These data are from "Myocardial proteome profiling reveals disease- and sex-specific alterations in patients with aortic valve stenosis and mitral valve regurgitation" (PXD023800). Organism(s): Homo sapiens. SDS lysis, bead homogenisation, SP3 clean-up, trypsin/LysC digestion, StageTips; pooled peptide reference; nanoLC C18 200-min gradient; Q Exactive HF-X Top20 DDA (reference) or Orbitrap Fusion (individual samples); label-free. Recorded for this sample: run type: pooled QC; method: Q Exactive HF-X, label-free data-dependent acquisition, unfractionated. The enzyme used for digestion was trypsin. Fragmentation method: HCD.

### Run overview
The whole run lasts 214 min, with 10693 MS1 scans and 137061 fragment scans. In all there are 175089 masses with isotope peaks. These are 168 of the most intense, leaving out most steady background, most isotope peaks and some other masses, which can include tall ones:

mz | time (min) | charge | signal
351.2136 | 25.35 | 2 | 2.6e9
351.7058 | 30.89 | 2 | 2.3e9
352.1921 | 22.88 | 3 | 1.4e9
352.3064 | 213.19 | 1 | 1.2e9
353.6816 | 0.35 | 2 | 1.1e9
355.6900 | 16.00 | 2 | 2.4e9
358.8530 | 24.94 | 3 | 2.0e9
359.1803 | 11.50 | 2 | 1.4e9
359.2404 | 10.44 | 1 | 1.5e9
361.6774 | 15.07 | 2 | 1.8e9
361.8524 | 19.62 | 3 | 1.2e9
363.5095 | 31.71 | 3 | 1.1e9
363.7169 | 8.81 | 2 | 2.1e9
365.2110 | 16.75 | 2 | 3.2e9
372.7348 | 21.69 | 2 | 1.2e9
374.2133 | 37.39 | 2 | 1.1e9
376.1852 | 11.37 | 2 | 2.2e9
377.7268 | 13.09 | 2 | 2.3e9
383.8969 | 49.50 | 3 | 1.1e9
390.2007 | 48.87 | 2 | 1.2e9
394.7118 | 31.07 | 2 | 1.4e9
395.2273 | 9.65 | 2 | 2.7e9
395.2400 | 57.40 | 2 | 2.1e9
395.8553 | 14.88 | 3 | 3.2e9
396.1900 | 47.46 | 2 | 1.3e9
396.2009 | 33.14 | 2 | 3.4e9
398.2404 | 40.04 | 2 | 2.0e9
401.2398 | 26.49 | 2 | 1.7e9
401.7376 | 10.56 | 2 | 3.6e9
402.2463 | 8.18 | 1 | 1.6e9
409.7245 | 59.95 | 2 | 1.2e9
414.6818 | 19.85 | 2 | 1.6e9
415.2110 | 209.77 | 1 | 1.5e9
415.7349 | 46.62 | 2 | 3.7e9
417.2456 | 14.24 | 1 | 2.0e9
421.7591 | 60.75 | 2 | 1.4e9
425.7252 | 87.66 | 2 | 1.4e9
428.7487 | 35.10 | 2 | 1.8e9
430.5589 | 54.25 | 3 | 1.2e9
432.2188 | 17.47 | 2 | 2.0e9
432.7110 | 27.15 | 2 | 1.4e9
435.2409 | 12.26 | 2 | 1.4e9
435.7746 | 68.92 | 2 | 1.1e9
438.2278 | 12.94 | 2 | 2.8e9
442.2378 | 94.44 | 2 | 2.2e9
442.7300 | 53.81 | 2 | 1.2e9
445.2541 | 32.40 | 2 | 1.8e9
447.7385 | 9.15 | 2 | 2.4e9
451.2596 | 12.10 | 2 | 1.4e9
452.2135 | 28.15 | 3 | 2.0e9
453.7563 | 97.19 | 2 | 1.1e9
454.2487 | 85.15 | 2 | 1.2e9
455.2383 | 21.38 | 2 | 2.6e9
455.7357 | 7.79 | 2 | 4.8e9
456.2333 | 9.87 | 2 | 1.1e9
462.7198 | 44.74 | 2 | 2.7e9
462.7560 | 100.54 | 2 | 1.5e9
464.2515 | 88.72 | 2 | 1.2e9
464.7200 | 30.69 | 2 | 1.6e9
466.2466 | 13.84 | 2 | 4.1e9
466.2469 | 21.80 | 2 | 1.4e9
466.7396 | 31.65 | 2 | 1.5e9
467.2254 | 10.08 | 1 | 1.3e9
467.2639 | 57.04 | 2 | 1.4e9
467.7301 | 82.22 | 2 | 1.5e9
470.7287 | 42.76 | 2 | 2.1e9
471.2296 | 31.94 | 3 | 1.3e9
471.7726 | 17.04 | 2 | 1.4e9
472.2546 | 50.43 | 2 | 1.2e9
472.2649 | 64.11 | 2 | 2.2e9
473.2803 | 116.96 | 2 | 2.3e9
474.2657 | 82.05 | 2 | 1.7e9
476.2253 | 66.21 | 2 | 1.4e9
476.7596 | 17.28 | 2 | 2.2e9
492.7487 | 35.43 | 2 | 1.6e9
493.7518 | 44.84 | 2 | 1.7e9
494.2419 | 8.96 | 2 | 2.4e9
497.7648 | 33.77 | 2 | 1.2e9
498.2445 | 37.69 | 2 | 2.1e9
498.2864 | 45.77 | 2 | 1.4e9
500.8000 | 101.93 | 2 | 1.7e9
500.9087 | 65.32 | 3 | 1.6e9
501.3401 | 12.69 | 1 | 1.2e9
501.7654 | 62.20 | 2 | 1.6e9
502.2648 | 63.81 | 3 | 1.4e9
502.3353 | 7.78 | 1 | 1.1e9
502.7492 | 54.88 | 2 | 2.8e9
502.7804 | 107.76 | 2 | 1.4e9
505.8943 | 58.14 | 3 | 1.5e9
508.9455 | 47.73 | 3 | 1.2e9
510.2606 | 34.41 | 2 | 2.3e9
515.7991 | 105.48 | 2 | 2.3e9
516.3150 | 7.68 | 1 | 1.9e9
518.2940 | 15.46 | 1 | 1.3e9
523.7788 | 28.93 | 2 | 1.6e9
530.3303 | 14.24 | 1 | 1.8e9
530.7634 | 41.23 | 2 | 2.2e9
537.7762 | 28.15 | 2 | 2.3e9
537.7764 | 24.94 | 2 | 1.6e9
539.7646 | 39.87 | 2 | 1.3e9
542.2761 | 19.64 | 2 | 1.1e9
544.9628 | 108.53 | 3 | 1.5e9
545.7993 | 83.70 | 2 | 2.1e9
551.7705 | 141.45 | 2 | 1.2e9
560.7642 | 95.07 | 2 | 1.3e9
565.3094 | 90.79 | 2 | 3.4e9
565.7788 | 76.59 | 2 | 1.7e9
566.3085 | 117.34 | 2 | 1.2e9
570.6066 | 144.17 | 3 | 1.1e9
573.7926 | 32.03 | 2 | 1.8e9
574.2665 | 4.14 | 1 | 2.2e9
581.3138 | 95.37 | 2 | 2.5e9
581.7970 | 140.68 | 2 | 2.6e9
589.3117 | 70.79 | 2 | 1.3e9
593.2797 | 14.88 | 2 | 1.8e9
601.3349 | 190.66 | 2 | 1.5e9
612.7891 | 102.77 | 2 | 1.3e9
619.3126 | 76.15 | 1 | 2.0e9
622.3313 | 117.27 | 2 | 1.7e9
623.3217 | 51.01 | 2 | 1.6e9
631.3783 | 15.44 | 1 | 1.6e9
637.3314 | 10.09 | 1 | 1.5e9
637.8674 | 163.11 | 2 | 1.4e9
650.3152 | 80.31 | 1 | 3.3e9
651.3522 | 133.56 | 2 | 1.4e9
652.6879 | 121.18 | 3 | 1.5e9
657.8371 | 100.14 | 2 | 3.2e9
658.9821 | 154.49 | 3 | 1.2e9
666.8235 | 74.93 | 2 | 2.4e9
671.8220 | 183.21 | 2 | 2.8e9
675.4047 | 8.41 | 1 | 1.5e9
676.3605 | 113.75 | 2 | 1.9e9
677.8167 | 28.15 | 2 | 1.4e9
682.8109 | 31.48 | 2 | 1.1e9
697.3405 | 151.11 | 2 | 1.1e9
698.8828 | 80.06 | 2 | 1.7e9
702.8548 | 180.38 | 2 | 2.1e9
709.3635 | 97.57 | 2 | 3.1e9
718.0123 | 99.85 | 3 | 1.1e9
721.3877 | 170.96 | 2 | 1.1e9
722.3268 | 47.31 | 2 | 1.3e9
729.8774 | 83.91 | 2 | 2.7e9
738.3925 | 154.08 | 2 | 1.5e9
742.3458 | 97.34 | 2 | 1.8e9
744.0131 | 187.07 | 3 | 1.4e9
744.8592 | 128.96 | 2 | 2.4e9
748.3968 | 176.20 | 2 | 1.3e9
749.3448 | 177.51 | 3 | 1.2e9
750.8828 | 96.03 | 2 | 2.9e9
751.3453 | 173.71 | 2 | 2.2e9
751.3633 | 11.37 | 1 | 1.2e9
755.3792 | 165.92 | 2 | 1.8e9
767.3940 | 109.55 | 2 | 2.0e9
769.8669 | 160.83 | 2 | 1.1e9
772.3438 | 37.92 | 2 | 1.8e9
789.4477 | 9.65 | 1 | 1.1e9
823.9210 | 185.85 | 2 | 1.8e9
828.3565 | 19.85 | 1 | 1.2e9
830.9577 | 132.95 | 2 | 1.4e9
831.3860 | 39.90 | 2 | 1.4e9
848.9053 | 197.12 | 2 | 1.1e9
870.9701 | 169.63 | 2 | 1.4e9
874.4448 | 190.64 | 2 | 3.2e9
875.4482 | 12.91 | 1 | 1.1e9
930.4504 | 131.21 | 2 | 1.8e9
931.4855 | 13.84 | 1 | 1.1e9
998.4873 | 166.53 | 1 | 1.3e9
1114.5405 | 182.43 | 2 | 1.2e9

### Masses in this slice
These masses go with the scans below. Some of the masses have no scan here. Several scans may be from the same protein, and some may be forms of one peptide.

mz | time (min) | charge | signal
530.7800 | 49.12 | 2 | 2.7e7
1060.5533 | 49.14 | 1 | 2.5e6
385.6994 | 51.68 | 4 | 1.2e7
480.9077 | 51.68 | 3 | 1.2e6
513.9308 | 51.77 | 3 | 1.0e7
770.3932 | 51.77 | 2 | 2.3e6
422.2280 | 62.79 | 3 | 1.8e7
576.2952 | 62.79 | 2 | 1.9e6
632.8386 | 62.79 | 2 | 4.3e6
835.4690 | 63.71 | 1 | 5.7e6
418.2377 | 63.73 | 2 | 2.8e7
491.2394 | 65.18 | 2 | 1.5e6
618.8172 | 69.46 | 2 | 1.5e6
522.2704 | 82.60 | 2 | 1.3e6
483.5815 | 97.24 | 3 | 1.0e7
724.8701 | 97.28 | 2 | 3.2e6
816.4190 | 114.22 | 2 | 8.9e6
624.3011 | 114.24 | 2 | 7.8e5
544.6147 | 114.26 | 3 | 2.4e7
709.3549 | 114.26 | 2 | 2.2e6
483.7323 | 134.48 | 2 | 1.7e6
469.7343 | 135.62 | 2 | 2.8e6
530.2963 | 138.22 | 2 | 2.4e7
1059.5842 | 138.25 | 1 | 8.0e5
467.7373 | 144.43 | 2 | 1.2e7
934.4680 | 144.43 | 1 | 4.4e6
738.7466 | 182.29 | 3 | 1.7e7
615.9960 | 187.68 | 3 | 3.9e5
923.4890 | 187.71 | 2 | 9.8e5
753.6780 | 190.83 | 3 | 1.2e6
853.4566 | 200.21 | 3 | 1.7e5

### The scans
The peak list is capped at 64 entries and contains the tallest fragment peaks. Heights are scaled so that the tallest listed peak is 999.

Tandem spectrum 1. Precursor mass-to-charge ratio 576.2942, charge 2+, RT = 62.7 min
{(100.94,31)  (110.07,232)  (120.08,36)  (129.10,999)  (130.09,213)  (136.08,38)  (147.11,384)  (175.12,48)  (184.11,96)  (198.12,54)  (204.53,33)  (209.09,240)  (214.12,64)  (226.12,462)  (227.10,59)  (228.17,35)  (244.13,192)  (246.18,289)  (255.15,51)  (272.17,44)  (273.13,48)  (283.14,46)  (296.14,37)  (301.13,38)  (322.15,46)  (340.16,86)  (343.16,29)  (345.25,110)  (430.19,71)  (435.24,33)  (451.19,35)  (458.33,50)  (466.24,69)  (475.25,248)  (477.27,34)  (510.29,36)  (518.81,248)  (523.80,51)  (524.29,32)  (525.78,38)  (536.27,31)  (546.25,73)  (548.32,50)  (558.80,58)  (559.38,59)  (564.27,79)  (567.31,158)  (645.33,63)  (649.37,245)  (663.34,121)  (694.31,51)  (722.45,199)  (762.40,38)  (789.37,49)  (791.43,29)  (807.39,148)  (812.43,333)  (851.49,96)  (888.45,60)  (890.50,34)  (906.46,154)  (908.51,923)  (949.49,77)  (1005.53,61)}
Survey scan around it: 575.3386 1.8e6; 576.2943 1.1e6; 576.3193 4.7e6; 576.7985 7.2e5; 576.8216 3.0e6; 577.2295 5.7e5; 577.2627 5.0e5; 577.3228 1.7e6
First choice: TTHYTIYPR
Chance of being right: 99%
Also possible: -
From: Electron transfer flavoprotein-ubiquinone oxidoreductase, mitochondrial (ETFDH, Q16134)
Fragment matches: {"110.07": "immonium H", "136.08": "immonium Y", "175.12": "y1", "255.15": "y2-NH3", "272.17": "y2", "322.15": "b3-H2O", "340.16": "b3", "435.24": "y3", "466.24": "y7-H2O++", "475.25": "y7++", "525.78": "y8++", "548.32": "y4", "649.37": "y5", "812.43": "y6", "949.49": "y7"}

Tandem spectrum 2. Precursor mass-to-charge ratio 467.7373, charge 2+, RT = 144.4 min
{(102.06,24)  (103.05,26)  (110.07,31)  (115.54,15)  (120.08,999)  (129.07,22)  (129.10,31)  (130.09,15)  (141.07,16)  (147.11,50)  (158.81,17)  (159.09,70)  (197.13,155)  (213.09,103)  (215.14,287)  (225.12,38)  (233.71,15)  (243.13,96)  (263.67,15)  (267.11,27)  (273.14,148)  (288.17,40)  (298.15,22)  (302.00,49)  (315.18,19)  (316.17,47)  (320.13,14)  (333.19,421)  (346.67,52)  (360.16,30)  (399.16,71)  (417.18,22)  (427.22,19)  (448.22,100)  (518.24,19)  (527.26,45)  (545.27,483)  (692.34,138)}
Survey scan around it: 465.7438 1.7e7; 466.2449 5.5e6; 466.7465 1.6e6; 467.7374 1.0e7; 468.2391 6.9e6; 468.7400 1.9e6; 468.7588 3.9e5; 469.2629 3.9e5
First choice: ELFPDWK
Chance of being right: 99%
Also possible: -
From: Electron transfer flavoprotein-ubiquinone oxidoreductase, mitochondrial (ETFDH, Q16134)
Fragment matches: {"102.06": "a1", "120.08": "immonium F", "129.10": "y1-H2O", "130.09": "y1-NH3", "147.11": "y1", "159.09": "immonium W", "213.09": "int. PD", "215.14": "a2", "225.12": "b2-H2O", "243.13": "b2", "273.14": "y4++", "315.18": "y2-H2O", "316.17": "y2-NH3", "333.19": "y2", "346.67": "y5++", "360.16": "int. FPD", "399.16": "int. PDW", "448.22": "y3", "527.26": "y4-H2O", "545.27": "y4", "692.34": "y5"}

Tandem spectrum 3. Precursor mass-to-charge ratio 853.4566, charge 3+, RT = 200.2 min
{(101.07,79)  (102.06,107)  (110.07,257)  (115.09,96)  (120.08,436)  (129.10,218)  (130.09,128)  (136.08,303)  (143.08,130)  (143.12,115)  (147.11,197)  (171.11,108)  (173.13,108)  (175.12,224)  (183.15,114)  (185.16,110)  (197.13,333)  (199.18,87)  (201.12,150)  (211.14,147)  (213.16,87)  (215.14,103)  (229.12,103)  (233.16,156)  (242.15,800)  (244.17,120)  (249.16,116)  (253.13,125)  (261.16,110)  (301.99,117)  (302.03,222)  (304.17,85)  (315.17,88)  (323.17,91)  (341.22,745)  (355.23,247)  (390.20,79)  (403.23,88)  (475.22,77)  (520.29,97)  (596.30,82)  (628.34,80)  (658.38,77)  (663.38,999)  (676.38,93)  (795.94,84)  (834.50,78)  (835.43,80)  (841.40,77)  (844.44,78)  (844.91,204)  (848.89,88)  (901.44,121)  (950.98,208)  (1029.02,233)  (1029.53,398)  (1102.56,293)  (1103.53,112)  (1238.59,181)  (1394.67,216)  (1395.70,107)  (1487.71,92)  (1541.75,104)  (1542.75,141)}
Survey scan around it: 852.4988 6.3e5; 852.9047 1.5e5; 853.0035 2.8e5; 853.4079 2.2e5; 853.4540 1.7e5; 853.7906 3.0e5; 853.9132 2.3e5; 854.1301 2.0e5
First choice: AAVLFGVVNTVAC[Carbamidomethyl]LDHLDPPQPPK
Chance of being right: 99%
Also possible: -
From: Protein-cysteine N-palmitoyltransferase HHAT-like protein (HHATL, Q9HCP6)
Fragment matches: {"101.07": "immonium Q", "110.07": "immonium H", "115.09": "a2", "120.08": "immonium F", "129.10": "y1-H2O", "130.09": "y1-NH3", "143.08": "b2", "147.11": "y1", "171.11": "y3++", "173.13": "int. TV-CO", "185.16": "int. VL-CO", "201.12": "int. TV", "213.16": "int. VL", "229.12": "int. LD", "233.16": "int. LF-CO", "242.15": "b3", "244.17": "y2", "261.16": "int. LF", "304.17": "int. FGV", "315.17": "int. VNT", "323.17": "int. PPQ", "341.22": "y3", "355.23": "b4", "403.23": "int. FGVV", "658.38": "b7", "663.38": "y6", "835.43": "y15-H2O++", "844.44": "y15++", "901.44": "y16++", "950.98": "y17++", "1029.02": "y19++", "1029.53": "y19++ isotope", "1102.56": "y20++", "1487.71": "y13"}

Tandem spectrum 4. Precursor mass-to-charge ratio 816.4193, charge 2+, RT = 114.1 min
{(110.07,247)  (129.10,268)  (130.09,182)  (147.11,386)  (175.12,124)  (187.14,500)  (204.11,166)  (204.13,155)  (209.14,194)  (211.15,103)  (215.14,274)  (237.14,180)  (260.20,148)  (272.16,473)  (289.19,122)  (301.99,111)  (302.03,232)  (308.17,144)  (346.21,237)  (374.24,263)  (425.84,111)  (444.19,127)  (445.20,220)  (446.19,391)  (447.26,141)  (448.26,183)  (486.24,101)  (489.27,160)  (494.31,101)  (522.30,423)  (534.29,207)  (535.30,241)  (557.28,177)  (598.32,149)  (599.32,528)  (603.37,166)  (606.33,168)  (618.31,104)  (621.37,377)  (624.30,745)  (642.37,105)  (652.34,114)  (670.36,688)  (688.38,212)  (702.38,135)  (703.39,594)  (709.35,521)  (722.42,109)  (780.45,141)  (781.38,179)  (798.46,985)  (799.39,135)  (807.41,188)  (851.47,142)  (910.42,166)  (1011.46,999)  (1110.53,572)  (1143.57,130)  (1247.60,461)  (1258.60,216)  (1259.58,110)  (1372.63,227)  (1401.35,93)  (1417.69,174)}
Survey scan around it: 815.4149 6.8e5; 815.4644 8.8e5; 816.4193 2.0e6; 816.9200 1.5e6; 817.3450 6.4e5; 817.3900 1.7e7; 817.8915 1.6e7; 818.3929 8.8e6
First choice: TIGLHVTEYEDNLK
Chance of being right: 99%
Also possible: -
From: Electron transfer flavoprotein-ubiquinone oxidoreductase, mitochondrial (ETFDH, Q16134)
Fragment matches: {"110.07": "immonium H", "129.10": "y1-H2O", "130.09": "y1-NH3", "147.11": "y1", "187.14": "a2", "209.14": "int. HV-CO", "215.14": "b2", "237.14": "int. HV", "260.20": "y2", "272.16": "b3", "308.17": "int. GLH", "374.24": "y3", "489.27": "y4", "494.31": "a5", "522.30": "b5", "603.37": "b6-H2O", "618.31": "y5", "621.37": "b6", "624.30": "y10++", "709.35": "y12++", "722.42": "b7", "781.38": "y6", "807.41": "precursor-H2O++", "851.47": "b8", "910.42": "y7", "1011.46": "y8", "1110.53": "y9", "1143.57": "b10", "1247.60": "y10", "1258.60": "b11", "1372.63": "b12", "1417.69": "y12"}

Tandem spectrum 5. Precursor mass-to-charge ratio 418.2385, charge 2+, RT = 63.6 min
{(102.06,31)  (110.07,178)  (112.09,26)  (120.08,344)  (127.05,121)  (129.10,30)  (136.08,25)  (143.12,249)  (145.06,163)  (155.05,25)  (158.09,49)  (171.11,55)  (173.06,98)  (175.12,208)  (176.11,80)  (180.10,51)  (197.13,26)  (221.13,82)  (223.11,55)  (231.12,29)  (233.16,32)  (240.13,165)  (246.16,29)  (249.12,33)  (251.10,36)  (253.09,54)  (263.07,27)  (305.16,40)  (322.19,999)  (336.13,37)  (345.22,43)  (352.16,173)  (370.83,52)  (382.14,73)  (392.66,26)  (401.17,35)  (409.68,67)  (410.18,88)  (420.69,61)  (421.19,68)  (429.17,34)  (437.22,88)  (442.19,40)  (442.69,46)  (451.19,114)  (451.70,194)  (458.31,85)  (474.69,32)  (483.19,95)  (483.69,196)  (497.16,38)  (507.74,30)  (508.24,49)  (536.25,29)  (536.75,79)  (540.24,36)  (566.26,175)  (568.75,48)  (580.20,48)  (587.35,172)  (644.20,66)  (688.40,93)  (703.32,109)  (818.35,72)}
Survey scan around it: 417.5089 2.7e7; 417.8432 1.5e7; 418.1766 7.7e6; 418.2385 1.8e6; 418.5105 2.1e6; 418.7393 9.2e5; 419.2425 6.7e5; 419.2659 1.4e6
First choice: FTELVAR
Chance of being right: 99%
Also possible: -
From: Protein-cysteine N-palmitoyltransferase HHAT-like protein (HHATL, Q9HCP6)
Fragment matches: {"102.06": "immonium E", "112.09": "immonium R-NH3", "120.08": "immonium F", "158.09": "y1-NH3", "175.12": "y1", "221.13": "a2", "231.12": "b2-H2O", "246.16": "y2", "249.12": "b2", "345.22": "y3", "458.31": "y4", "587.35": "y5", "688.40": "y6"}

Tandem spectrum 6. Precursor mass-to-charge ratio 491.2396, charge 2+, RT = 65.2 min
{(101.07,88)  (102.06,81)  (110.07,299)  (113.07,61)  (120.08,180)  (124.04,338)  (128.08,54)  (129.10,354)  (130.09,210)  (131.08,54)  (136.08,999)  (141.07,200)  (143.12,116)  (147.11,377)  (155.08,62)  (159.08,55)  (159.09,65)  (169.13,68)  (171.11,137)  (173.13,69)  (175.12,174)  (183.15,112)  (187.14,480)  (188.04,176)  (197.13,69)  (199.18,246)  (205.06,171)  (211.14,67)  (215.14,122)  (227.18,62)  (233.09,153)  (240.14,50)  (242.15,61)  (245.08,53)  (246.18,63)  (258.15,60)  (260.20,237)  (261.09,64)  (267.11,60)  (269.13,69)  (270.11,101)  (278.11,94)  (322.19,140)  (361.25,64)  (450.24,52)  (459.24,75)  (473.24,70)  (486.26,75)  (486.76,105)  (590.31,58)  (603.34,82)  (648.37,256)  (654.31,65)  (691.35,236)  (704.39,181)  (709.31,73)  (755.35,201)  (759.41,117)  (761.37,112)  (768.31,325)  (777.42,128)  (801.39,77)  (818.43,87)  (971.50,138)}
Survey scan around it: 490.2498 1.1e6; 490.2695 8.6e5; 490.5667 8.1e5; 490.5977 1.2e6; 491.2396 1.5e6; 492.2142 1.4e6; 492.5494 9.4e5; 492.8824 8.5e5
First choice: GM[Oxidation]EPW[Trp->Kynurenin]TLK
Chance of being right: 90%
Also possible: -
From: Electron transfer flavoprotein-ubiquinone oxidoreductase, mitochondrial (ETFDH, Q16134)
Fragment matches: {"102.06": "immonium E", "129.10": "y1-H2O", "130.09": "y1-NH3", "141.07": "b2-CH4SO", "147.11": "y1", "159.09": "immonium W", "205.06": "b2", "260.20": "y2", "270.11": "b3-CH4SO", "361.25": "y3", "459.24": "precursor-CH4SO++", "648.37": "y5", "759.41": "y6-H2O", "777.42": "y6"}

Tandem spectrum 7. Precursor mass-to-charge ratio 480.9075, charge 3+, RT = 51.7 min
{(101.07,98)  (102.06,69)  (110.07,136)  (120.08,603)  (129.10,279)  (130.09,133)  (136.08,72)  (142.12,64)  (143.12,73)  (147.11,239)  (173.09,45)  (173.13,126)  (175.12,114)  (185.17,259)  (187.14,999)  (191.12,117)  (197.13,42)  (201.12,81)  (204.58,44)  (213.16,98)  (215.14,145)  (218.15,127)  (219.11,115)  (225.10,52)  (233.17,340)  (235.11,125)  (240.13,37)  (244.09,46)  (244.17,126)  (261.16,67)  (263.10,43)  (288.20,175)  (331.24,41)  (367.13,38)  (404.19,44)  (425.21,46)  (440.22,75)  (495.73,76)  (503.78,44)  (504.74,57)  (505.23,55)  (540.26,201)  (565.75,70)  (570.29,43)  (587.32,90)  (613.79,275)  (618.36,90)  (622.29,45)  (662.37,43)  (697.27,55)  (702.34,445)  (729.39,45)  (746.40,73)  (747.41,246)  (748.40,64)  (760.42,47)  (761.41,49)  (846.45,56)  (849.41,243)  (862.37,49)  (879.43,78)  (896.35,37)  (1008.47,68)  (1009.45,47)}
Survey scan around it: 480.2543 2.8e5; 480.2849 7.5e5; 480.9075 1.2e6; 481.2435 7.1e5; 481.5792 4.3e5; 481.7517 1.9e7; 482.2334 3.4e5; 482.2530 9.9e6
First choice: TIFAEGC[Carbamidomethyl]HGHLAK
Chance of being right: 99%
Also possible: -
From: Electron transfer flavoprotein-ubiquinone oxidoreductase, mitochondrial (ETFDH, Q16134)
Fragment matches: {"102.06": "immonium E", "110.07": "immonium H", "120.08": "immonium F", "129.10": "y1-H2O", "130.09": "y1-NH3", "147.11": "y1", "187.14": "a2", "191.12": "int. FA-CO", "197.13": "b2-H2O", "201.12": "y2-NH3", "215.14": "b2", "218.15": "y2", "219.11": "int. FA", "233.17": "int. IF-CO", "261.16": "int. IF", "331.24": "y3", "440.22": "y8++", "495.73": "y9-H2O++", "504.74": "y9++", "540.26": "y10++", "613.79": "y11++", "662.37": "y6", "879.43": "y8", "1008.47": "y9"}

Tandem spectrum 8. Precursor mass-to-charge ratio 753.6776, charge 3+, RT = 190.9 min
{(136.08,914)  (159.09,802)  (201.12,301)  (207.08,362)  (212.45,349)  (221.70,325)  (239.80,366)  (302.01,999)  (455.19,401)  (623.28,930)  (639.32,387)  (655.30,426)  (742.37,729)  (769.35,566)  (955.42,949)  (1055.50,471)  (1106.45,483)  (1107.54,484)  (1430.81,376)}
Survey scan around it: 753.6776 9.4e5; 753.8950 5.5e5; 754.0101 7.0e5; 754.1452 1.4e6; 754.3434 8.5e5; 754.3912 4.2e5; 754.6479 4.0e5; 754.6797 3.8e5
First choice: DPSQNINWVVPEGGGGPAYNGM
Chance of being right: 60%
Also possible: -
From: Electron transfer flavoprotein-ubiquinone oxidoreductase, mitochondrial (ETFDH, Q16134), if the peptide is right
Fragment matches: {"136.08": "immonium Y", "159.09": "immonium W", "207.08": "y2", "455.19": "int. PEGGGG", "655.30": "b6", "769.35": "b7", "955.42": "b8", "1106.45": "y12"}

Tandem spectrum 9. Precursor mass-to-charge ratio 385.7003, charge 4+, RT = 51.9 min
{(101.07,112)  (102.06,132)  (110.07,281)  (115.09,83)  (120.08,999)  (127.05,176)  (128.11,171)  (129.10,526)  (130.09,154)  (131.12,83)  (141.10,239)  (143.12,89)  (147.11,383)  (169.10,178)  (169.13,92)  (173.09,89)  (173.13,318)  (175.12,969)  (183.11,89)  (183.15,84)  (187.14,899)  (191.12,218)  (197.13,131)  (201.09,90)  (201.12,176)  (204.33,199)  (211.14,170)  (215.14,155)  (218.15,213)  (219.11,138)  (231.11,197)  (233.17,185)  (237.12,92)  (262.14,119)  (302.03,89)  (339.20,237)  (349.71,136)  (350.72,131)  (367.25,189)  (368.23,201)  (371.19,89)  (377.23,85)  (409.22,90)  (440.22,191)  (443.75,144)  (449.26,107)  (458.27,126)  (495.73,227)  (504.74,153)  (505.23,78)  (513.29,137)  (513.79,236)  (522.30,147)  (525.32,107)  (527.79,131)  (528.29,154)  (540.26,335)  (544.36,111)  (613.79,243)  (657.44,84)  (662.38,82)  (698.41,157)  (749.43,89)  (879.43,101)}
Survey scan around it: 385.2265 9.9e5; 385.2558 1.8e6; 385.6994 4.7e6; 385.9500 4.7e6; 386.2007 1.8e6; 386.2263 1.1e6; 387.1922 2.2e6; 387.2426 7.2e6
Compared with scan 7, the neutral mass is about 99.07 Da heavier. The two peak together, so the shorter may have broken off the longer in the ion source. Shared peaks include that scan's y1, y2, y6, y8, y8++, y9++, y10++ and y11++.
First choice: VTIFAEGC[Carbamidomethyl]HGHLAK
Chance of being right: 99%
Also possible: -
From: Electron transfer flavoprotein-ubiquinone oxidoreductase, mitochondrial (ETFDH, Q16134)
Fragment matches: {"102.06": "immonium E", "110.07": "immonium H", "120.08": "immonium F", "129.10": "y1-H2O", "130.09": "y1-NH3", "147.11": "y1", "173.13": "a2", "183.11": "b2-H2O", "201.12": "b2", "218.15": "y2", "440.22": "y8++", "495.73": "y9-H2O++", "504.74": "y9++", "525.32": "y5", "540.26": "y10++", "613.79": "y11++", "662.38": "y6", "879.43": "y8"}

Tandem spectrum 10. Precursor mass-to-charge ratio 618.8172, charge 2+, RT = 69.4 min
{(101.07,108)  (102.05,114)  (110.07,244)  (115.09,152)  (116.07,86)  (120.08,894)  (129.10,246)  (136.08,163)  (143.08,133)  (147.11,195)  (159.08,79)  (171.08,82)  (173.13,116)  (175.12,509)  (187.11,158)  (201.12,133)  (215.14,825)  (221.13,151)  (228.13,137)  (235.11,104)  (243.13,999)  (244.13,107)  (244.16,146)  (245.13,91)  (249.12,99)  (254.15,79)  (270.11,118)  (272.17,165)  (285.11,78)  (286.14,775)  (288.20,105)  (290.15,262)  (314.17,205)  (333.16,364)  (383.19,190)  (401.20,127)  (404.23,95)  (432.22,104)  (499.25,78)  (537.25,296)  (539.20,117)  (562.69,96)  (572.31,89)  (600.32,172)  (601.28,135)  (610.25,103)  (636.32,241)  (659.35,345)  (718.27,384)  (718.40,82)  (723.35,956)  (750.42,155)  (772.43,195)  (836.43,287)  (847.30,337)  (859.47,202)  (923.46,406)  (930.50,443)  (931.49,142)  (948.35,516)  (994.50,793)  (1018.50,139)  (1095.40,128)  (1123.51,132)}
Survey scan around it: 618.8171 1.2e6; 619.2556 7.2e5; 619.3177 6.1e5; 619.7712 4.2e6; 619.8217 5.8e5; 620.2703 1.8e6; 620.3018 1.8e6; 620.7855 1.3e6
First choice: IEASLSVQM[Oxidation]SR
Chance of being right: 99%
Also possible: -
From: Protein-cysteine N-palmitoyltransferase HHAT-like protein (HHATL, Q9HCP6)
Fragment matches: {"101.07": "immonium Q", "102.05": "immonium E", "175.12": "y1", "215.14": "a2", "243.13": "b2", "245.13": "y2-NH3", "314.17": "b3", "383.19": "b4-H2O", "401.20": "b4", "537.25": "y4", "636.32": "y5", "659.35": "y6-CH4SO", "723.35": "y6", "836.43": "y7", "859.47": "y8-CH4SO", "923.46": "y8", "930.50": "y9-CH4SO", "994.50": "y9"}

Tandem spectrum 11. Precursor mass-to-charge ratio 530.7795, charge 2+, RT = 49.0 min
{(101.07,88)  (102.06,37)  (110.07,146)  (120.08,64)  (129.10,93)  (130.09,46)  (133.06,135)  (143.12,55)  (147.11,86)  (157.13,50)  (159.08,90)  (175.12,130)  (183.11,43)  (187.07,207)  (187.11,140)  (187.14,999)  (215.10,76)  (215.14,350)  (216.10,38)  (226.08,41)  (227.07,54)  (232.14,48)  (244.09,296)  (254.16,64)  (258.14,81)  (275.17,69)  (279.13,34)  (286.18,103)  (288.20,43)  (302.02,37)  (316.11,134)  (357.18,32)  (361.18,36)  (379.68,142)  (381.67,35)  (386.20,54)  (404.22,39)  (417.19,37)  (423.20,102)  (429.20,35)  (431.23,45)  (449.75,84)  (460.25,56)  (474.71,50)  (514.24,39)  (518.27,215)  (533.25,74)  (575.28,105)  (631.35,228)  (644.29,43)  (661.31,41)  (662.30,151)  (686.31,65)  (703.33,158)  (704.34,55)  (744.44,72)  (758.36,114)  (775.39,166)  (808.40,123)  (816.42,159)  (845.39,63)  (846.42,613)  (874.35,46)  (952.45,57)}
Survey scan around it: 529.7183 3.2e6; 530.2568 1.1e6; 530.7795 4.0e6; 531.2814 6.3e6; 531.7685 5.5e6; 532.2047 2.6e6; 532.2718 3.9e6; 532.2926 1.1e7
First choice: TLALEEEQK
Chance of being right: 99%
Also possible: -
From: Protein-cysteine N-palmitoyltransferase HHAT-like protein (HHATL, Q9HCP6)
Fragment matches: {"101.07": "immonium Q", "102.06": "immonium E", "129.10": "y1-H2O", "130.09": "y1-NH3", "147.11": "y1", "187.14": "a2", "215.14": "b2", "258.14": "y2-NH3", "275.17": "y2", "286.18": "b3", "379.68": "y6-NH3++", "386.20": "y3-H2O", "404.22": "y3", "533.25": "y4", "644.29": "y5-H2O", "662.30": "y5", "758.36": "y6-NH3", "775.39": "y6", "846.42": "y7"}

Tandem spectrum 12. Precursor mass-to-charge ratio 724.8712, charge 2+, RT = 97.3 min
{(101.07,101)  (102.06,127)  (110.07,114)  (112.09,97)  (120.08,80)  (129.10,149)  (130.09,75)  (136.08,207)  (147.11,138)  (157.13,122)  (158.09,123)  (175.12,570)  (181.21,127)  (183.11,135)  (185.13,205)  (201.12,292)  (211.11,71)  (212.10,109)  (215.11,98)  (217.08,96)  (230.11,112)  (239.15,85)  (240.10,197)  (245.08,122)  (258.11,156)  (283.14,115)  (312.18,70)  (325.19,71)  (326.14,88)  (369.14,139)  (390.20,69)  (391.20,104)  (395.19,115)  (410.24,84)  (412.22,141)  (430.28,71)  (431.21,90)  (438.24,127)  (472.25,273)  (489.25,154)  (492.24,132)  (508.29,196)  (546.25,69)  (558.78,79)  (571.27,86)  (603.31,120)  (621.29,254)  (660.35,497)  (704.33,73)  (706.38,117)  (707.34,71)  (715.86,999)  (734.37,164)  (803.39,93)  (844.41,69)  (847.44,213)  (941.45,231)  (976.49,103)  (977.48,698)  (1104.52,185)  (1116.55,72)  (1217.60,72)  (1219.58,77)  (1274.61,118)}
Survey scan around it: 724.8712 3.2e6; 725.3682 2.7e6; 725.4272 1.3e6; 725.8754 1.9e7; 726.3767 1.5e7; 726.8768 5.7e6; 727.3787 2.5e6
First choice: ESVRPGWEYIGR
Chance of being right: 99%
Also possible: -
From: Protein-cysteine N-palmitoyltransferase HHAT-like protein (HHATL, Q9HCP6)
Fragment matches: {"102.06": "a1", "112.09": "immonium R-NH3", "136.08": "immonium Y", "158.09": "y1-NH3", "175.12": "y1", "215.11": "y2-NH3", "217.08": "b2", "472.25": "b4", "489.25": "y8++", "508.29": "y4", "558.78": "y9-NH3++", "660.35": "y11++", "715.86": "precursor-H2O++", "941.45": "b8", "977.48": "y8", "1104.52": "b9", "1116.55": "y9-NH3", "1217.60": "b10", "1274.61": "b11"}

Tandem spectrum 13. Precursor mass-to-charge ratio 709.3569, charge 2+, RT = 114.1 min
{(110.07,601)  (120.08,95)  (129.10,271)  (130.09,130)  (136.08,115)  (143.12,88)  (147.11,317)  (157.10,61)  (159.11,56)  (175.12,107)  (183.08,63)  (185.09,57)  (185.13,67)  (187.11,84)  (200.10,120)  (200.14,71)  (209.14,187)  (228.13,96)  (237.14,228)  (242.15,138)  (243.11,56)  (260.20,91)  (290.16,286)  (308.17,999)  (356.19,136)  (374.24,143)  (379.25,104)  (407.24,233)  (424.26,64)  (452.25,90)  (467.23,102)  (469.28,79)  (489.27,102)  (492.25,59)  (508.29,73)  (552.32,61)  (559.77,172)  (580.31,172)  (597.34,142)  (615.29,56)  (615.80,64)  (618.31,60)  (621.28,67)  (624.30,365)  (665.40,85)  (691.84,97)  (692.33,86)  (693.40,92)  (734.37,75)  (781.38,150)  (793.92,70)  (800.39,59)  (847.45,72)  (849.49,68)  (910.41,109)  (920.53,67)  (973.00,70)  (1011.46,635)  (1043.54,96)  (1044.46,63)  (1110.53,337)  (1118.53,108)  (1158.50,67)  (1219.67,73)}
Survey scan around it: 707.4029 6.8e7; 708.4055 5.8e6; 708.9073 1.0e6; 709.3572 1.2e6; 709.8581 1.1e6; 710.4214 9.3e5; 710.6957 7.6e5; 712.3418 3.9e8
Relative to scan 4, the neutral mass is about 214.12 Da lighter. The two peak together, so the shorter may have broken off the longer in the ion source. The peaks in common include scan 4's y3, y4, y5, y6, y7, y8, y9 and y10++. Moved by the same mass: that scan's b5 to 308.17 (b3 here), b6 to 407.24 (b4 here), b7 to 508.29 (b5 here), b11 to 1044.46 (b9 here), b12 to 1158.50 (b10 here).
First choice: GLHVTEYEDNLK
Chance of being right: 90%
Also possible: -
From: Electron transfer flavoprotein-ubiquinone oxidoreductase, mitochondrial (ETFDH, Q16134)
Fragment matches: {"110.07": "immonium H", "129.10": "y1-H2O", "130.09": "y1-NH3", "136.08": "immonium Y", "143.12": "a2", "147.11": "y1", "200.14": "int. NL-CO", "209.14": "int. HV-CO", "228.13": "int. NL", "237.14": "int. HV", "260.20": "y2", "290.16": "b3-H2O", "308.17": "b3", "374.24": "y3", "379.25": "a4", "407.24": "b4", "489.27": "y4", "508.29": "b5", "615.29": "y10-H2O++", "615.80": "y10-H2O++ isotope", "618.31": "y5", "624.30": "y10++", "781.38": "y6", "800.39": "b7", "910.41": "y7", "1011.46": "y8", "1044.46": "b9", "1110.53": "y9", "1158.50": "b10"}

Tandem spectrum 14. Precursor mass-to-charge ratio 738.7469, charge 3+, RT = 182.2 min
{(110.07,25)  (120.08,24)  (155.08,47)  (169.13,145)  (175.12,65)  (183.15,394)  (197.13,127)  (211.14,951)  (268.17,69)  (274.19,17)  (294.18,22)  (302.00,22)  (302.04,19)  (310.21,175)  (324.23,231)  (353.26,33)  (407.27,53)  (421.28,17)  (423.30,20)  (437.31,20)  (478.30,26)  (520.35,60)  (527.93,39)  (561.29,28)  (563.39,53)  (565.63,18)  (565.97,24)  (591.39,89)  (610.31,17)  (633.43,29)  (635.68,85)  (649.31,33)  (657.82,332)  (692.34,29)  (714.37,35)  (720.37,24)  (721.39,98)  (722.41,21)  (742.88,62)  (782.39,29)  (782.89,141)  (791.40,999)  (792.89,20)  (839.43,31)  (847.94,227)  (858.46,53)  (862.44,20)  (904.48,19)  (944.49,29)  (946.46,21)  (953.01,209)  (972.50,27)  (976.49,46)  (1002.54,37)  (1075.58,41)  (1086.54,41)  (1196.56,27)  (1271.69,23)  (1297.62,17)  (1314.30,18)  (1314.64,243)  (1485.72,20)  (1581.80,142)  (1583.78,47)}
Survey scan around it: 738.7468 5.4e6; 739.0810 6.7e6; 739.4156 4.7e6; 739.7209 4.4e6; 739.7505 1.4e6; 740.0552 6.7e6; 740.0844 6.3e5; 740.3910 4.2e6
First choice: IPVPILPGLPMNNHGNYIVR
Chance of being right: 99%
Also possible: -
From: Electron transfer flavoprotein-ubiquinone oxidoreductase, mitochondrial (ETFDH, Q16134)
Fragment matches: {"110.07": "immonium H", "155.08": "int. PG", "169.13": "int. PV-CO", "175.12": "y1", "183.15": "a2", "197.13": "int. PV", "211.14": "b2", "268.17": "int. LPG", "274.19": "y2", "294.18": "int. PVP", "310.21": "b3", "324.23": "int. PIL", "407.27": "b4", "421.28": "int. PILP", "423.30": "int. VPIL", "478.30": "int. PILPG", "520.35": "b5", "591.39": "int. PILPGL", "610.31": "int. PGLPMN", "633.43": "b6", "635.68": "y17+++", "649.31": "y11-NH3++", "657.82": "y11++", "714.37": "y12++", "721.39": "y6", "742.88": "y13++", "782.89": "y14-NH3++", "791.40": "y14++", "839.43": "y15-NH3++", "847.94": "y15++", "858.46": "y7", "944.49": "y17-NH3++", "953.01": "y17++", "972.50": "y8", "1002.54": "y18++", "1086.54": "y9", "1297.62": "y11-NH3", "1314.64": "y11", "1581.80": "y14"}

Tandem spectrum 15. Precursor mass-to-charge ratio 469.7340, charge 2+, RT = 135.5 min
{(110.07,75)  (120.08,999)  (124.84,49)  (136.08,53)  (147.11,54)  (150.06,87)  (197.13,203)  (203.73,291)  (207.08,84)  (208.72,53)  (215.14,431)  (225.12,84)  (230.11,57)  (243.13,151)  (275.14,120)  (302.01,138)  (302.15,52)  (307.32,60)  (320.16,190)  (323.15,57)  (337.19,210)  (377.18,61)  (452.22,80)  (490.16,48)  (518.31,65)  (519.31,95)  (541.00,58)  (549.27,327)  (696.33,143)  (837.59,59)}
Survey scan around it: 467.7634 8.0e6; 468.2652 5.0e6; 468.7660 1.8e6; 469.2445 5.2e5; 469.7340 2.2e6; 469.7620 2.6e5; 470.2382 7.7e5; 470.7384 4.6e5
Compared with scan 2, the neutral mass is about 3.99 Da heavier. Recurring here: scan 2's b2 and y1. Shifted by that mass, divided by the ion's charge: scan 2's y2 to 337.19, y3 to 452.22, y4 to 549.27, y4++ to 275.14, y5 to 696.33.
First choice: ELFPDW[Trp->Kynurenin]K
Chance of being right: 90%
Also possible: -
From: Electron transfer flavoprotein-ubiquinone oxidoreductase, mitochondrial (ETFDH, Q16134)
Fragment matches: {"120.08": "immonium F", "147.11": "y1", "215.14": "a2", "225.12": "b2-H2O", "243.13": "b2", "275.14": "y4++", "320.16": "y2-NH3", "337.19": "y2", "452.22": "y3", "549.27": "y4", "696.33": "y5"}

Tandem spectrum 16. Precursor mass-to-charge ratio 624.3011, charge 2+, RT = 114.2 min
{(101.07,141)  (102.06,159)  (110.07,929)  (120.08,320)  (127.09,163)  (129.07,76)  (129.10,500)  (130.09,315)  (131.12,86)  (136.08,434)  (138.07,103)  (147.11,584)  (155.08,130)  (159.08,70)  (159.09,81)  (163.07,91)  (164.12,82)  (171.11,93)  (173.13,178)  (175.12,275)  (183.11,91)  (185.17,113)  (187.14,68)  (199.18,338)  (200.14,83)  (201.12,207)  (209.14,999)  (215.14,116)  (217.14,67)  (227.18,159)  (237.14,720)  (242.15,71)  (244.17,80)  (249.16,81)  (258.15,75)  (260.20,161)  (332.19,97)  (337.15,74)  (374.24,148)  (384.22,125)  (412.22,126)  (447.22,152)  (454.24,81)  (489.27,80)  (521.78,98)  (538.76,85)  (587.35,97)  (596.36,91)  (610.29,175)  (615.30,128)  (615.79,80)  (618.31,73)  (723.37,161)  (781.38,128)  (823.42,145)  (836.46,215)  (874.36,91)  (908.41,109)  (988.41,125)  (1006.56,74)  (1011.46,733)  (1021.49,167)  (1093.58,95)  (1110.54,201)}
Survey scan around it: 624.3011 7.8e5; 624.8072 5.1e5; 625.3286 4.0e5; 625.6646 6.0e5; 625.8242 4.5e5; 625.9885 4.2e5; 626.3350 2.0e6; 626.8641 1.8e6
Relative to scan 13, the neutral mass is about 170.11 Da lighter. Recurring here: scan 13's y1, y2, y3, y4, y5, y6, y8 and y9. Shifted by that mass: scan 13's b4 to 237.14 (b2 here), b9 to 874.36 (b7 here), b10 to 988.41 (b8 here).
First choice: HVTEYEDNLK
Chance of being right: 99%
Also possible: -
From: Electron transfer flavoprotein-ubiquinone oxidoreductase, mitochondrial (ETFDH, Q16134)
Fragment matches: {"102.06": "immonium E", "110.07": "immonium H", "129.10": "y1-H2O", "130.09": "y1-NH3", "136.08": "immonium Y", "147.11": "y1", "173.13": "int. VT-CO", "183.11": "int. VT-H2O", "201.12": "int. VT", "209.14": "a2", "237.14": "b2", "260.20": "y2", "374.24": "y3", "489.27": "y4", "615.30": "precursor-H2O++", "615.79": "precursor-NH3++", "618.31": "y5", "781.38": "y6", "874.36": "b7", "988.41": "b8", "1011.46": "y8", "1110.54": "y9"}

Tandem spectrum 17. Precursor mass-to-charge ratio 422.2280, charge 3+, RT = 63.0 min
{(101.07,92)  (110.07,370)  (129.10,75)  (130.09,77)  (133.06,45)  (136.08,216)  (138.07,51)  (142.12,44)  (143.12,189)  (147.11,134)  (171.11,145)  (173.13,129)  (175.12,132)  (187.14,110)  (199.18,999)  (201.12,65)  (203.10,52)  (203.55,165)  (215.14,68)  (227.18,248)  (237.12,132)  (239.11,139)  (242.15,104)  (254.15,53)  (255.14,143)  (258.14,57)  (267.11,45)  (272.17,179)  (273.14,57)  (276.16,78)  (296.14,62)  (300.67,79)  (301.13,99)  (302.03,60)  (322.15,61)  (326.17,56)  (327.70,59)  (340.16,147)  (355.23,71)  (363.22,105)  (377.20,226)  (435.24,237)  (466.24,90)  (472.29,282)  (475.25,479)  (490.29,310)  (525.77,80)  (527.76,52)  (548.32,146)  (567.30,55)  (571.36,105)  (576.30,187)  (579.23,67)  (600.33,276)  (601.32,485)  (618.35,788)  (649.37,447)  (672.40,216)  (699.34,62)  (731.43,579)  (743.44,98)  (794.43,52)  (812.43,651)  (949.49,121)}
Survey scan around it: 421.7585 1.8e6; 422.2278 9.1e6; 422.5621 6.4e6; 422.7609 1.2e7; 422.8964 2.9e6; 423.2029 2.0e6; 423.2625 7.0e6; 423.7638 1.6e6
Relative to scan 1, the neutral mass is about 113.09 Da heavier. The two peak together, so the shorter may have broken off the longer in the ion source. Shared peaks include that scan's y2, y3, y4, y5, y6, y7, y7++ and y8++.
First choice: ITTHYTIYPR
Chance of being right: 99%
Also possible: -
From: Electron transfer flavoprotein-ubiquinone oxidoreductase, mitochondrial (ETFDH, Q16134)
Fragment matches: {"110.07": "immonium H", "136.08": "immonium Y", "175.12": "y1", "187.14": "a2", "215.14": "b2", "255.14": "y2-NH3", "272.17": "y2", "322.15": "int. TTH-H2O", "340.16": "int. TTH", "435.24": "y3", "466.24": "y7-H2O++", "475.25": "y7++", "525.77": "y8++", "548.32": "y4", "567.30": "y9-H2O++", "576.30": "y9++", "649.37": "y5", "699.34": "b6-H2O", "812.43": "y6", "949.49": "y7"}

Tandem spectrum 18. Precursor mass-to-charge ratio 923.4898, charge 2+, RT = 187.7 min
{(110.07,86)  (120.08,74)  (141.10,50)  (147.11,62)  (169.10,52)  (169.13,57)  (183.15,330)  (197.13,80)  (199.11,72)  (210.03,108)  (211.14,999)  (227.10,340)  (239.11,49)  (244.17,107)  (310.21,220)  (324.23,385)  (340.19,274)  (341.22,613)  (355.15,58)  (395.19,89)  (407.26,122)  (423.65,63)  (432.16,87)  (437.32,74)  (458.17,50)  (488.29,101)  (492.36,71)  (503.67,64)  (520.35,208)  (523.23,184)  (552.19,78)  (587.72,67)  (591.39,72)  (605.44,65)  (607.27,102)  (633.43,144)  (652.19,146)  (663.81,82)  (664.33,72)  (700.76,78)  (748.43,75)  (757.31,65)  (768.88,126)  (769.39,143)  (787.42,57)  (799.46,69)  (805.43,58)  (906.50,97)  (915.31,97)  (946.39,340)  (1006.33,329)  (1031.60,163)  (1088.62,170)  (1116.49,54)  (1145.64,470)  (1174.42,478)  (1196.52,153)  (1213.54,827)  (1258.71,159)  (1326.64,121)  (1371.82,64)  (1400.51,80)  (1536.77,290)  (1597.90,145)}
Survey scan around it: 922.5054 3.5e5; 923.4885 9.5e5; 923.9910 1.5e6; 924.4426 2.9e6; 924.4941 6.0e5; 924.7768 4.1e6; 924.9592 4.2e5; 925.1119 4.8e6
Compared with scan 14, the neutral mass is about 368.25 Da lighter. Shared peaks include scan 14's b2, b3, b4, b5 and b6. Moved by the same mass, divided by the ion's charge: scan 14's y11 to 946.39 (y8 here), y14 to 1213.54 (y11 here), y14++ to 607.27 (y11++ here), y15++ to 663.81 (y12++ here), y17++ to 768.88 (y14++ here).
First choice: IPVPILPGLPMNNHGNY
Chance of being right: 90%
Also possible: -
From: Electron transfer flavoprotein-ubiquinone oxidoreductase, mitochondrial (ETFDH, Q16134)
Fragment matches: {"110.07": "immonium H", "183.15": "a2", "211.14": "b2", "310.21": "b3", "324.23": "int. PIL", "407.26": "b4", "520.35": "b5", "605.44": "a6", "607.27": "y11++", "633.43": "b6", "663.81": "y12++", "768.88": "y14++", "769.39": "y14++ isotope", "946.39": "y8", "1116.49": "y10", "1196.52": "y11-NH3", "1213.54": "y11", "1326.64": "y12", "1536.77": "y14"}

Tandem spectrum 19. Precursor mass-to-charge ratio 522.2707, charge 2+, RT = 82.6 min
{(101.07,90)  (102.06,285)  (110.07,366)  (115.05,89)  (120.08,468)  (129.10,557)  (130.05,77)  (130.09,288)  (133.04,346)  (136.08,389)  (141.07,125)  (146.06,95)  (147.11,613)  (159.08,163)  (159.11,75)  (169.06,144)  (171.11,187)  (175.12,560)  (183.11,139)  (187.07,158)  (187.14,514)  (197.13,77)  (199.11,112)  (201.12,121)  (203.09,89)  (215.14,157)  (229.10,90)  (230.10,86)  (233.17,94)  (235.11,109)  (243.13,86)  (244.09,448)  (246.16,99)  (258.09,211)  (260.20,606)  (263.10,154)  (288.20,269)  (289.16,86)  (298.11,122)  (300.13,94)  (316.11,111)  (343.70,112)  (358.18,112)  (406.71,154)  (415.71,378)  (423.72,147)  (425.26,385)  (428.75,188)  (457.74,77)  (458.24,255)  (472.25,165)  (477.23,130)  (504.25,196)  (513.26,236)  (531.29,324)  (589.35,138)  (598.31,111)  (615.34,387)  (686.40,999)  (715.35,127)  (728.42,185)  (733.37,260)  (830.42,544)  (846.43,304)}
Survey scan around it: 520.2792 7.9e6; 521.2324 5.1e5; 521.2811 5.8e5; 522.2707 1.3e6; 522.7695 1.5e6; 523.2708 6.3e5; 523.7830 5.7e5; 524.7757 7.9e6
First choice: EGELW[Trp->Kynurenin]HIR
Chance of being right: 90%
Also possible: -
From: Protein-cysteine N-palmitoyltransferase HHAT-like protein (HHATL, Q9HCP6)
Fragment matches: {"102.06": "a1", "110.07": "immonium H", "159.08": "a2", "169.06": "b2-H2O", "175.12": "y1", "187.07": "b2", "288.20": "y2", "298.11": "b3-H2O", "316.11": "b3", "425.26": "y3", "457.74": "y7++", "513.26": "precursor-H2O++", "598.31": "y4-NH3", "615.34": "y4", "728.42": "y5"}

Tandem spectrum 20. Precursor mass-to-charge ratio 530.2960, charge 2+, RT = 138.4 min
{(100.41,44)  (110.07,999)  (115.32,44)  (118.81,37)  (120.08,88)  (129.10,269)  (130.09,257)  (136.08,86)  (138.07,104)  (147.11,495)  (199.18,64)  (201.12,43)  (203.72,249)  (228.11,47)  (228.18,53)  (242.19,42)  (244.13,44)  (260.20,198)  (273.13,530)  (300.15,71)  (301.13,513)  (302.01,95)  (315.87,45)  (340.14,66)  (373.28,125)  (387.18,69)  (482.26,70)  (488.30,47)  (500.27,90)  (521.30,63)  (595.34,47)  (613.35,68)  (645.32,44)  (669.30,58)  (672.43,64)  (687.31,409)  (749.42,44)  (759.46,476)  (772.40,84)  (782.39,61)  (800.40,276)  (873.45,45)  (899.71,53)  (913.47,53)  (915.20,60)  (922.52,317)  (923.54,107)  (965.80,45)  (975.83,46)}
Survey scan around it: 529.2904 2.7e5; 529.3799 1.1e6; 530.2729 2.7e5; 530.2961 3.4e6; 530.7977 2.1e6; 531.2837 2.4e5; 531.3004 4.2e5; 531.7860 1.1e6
First choice: HYSLADLLK
Chance of being right: 99%
Also possible: -
From: Protein-cysteine N-palmitoyltransferase HHAT-like protein (HHATL, Q9HCP6)
Fragment matches: {"110.07": "immonium H", "129.10": "y1-H2O", "130.09": "y1-NH3", "136.08": "immonium Y", "147.11": "y1", "201.12": "int. SL", "242.19": "y2-H2O", "260.20": "y2", "273.13": "a2", "300.15": "int. LAD", "301.13": "b2", "373.28": "y3", "387.18": "int. SLAD", "488.30": "y4", "521.30": "precursor-H2O++", "669.30": "b6-H2O", "672.43": "y6", "687.31": "b6", "759.46": "y7", "772.40": "a7", "782.39": "b7-H2O", "800.40": "b7", "913.47": "b8", "922.52": "y8"}

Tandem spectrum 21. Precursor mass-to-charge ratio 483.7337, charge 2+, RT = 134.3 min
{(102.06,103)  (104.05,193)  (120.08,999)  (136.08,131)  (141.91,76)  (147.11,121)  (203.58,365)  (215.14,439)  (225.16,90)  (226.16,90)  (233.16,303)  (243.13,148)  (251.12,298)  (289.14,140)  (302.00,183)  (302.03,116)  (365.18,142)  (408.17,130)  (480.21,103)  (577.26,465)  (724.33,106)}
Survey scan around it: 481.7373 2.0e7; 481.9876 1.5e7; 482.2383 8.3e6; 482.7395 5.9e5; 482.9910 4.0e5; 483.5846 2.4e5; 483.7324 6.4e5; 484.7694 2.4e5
Relative to scan 2, the neutral mass is about 31.99 Da heavier. The peaks in common include that scan's b2 and y1. Moved by the same mass, divided by the ion's charge: that scan's y2 to 365.18, y3 to 480.21, y4 to 577.26, y4++ to 289.14, y5 to 724.33.
First choice: ELFPDW[Dioxidation]K
Chance of being right: 90%
Also possible: -
From: Electron transfer flavoprotein-ubiquinone oxidoreductase, mitochondrial (ETFDH, Q16134)
Fragment matches: {"102.06": "a1", "120.08": "immonium F", "147.11": "y1", "215.14": "a2", "243.13": "b2", "289.14": "y4++", "365.18": "y2", "480.21": "y3", "577.26": "y4", "724.33": "y5"}

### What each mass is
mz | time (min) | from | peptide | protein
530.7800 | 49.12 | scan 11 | TLALEEEQK | HHATL
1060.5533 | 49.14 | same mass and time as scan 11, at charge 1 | TLALEEEQK | HHATL
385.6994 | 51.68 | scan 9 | VTIFAEGC[Carbamidomethyl]HGHLAK | ETFDH
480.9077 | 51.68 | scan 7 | TIFAEGC[Carbamidomethyl]HGHLAK | ETFDH
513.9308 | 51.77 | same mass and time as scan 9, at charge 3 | VTIFAEGC[Carbamidomethyl]HGHLAK | ETFDH
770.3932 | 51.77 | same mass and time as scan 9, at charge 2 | VTIFAEGC[Carbamidomethyl]HGHLAK | ETFDH
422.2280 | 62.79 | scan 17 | ITTHYTIYPR | ETFDH
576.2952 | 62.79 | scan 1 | TTHYTIYPR | ETFDH
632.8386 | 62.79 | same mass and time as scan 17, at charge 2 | ITTHYTIYPR | ETFDH
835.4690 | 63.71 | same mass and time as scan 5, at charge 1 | FTELVAR | HHATL
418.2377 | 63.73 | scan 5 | FTELVAR | HHATL
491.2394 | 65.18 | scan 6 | GM[Oxidation]EPW[Trp->Kynurenin]TLK | ETFDH
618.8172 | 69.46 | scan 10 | IEASLSVQM[Oxidation]SR | HHATL
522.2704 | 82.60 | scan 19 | EGELW[Trp->Kynurenin]HIR | HHATL
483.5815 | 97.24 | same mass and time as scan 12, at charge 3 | ESVRPGWEYIGR | HHATL
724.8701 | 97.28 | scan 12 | ESVRPGWEYIGR | HHATL
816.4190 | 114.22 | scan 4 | TIGLHVTEYEDNLK | ETFDH
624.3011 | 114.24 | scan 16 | HVTEYEDNLK | ETFDH
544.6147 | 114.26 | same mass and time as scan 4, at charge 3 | TIGLHVTEYEDNLK | ETFDH
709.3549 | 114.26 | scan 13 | GLHVTEYEDNLK | ETFDH
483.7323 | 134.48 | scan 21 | ELFPDW[Dioxidation]K | ETFDH
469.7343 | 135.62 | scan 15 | ELFPDW[Trp->Kynurenin]K | ETFDH
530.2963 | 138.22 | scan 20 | HYSLADLLK | HHATL
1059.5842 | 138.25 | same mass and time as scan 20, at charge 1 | HYSLADLLK | HHATL
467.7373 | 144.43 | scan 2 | ELFPDWK | ETFDH
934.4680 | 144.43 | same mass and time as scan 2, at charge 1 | ELFPDWK | ETFDH
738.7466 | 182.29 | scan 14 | IPVPILPGLPMNNHGNYIVR | ETFDH
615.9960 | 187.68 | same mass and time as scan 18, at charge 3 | IPVPILPGLPMNNHGNY | ETFDH
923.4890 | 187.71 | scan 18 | IPVPILPGLPMNNHGNY | ETFDH
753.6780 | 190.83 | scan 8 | DPSQNINWVVPEGGGGPAYNGM (uncertain) | ETFDH, if the peptide is right
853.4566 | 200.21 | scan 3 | AAVLFGVVNTVAC[Carbamidomethyl]LDHLDPPQPPK | HHATL

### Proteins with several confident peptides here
- Scans 1, 2, 4, 6, 7, 9, 13, 14, 15, 16, 17, 18 and 21: 11 peptides of Electron transfer flavoprotein-ubiquinone oxidoreductase, mitochondrial (ETFDH, Q16134). These scans cover residues 42-51, 126-132, 156-175, 241-254, 427-440 and 480-487 of its 617 residues. Scan 8 may belong here too.
- Scans 3, 5, 10, 11, 12, 19 and 20: 7 peptides of Protein-cysteine N-palmitoyltransferase HHAT-like protein (HHATL, Q9HCP6). These scans cover residues 45-56, 201-209, 241-248, 303-326, 415-425, 452-458 and 489-497 of its 504 residues.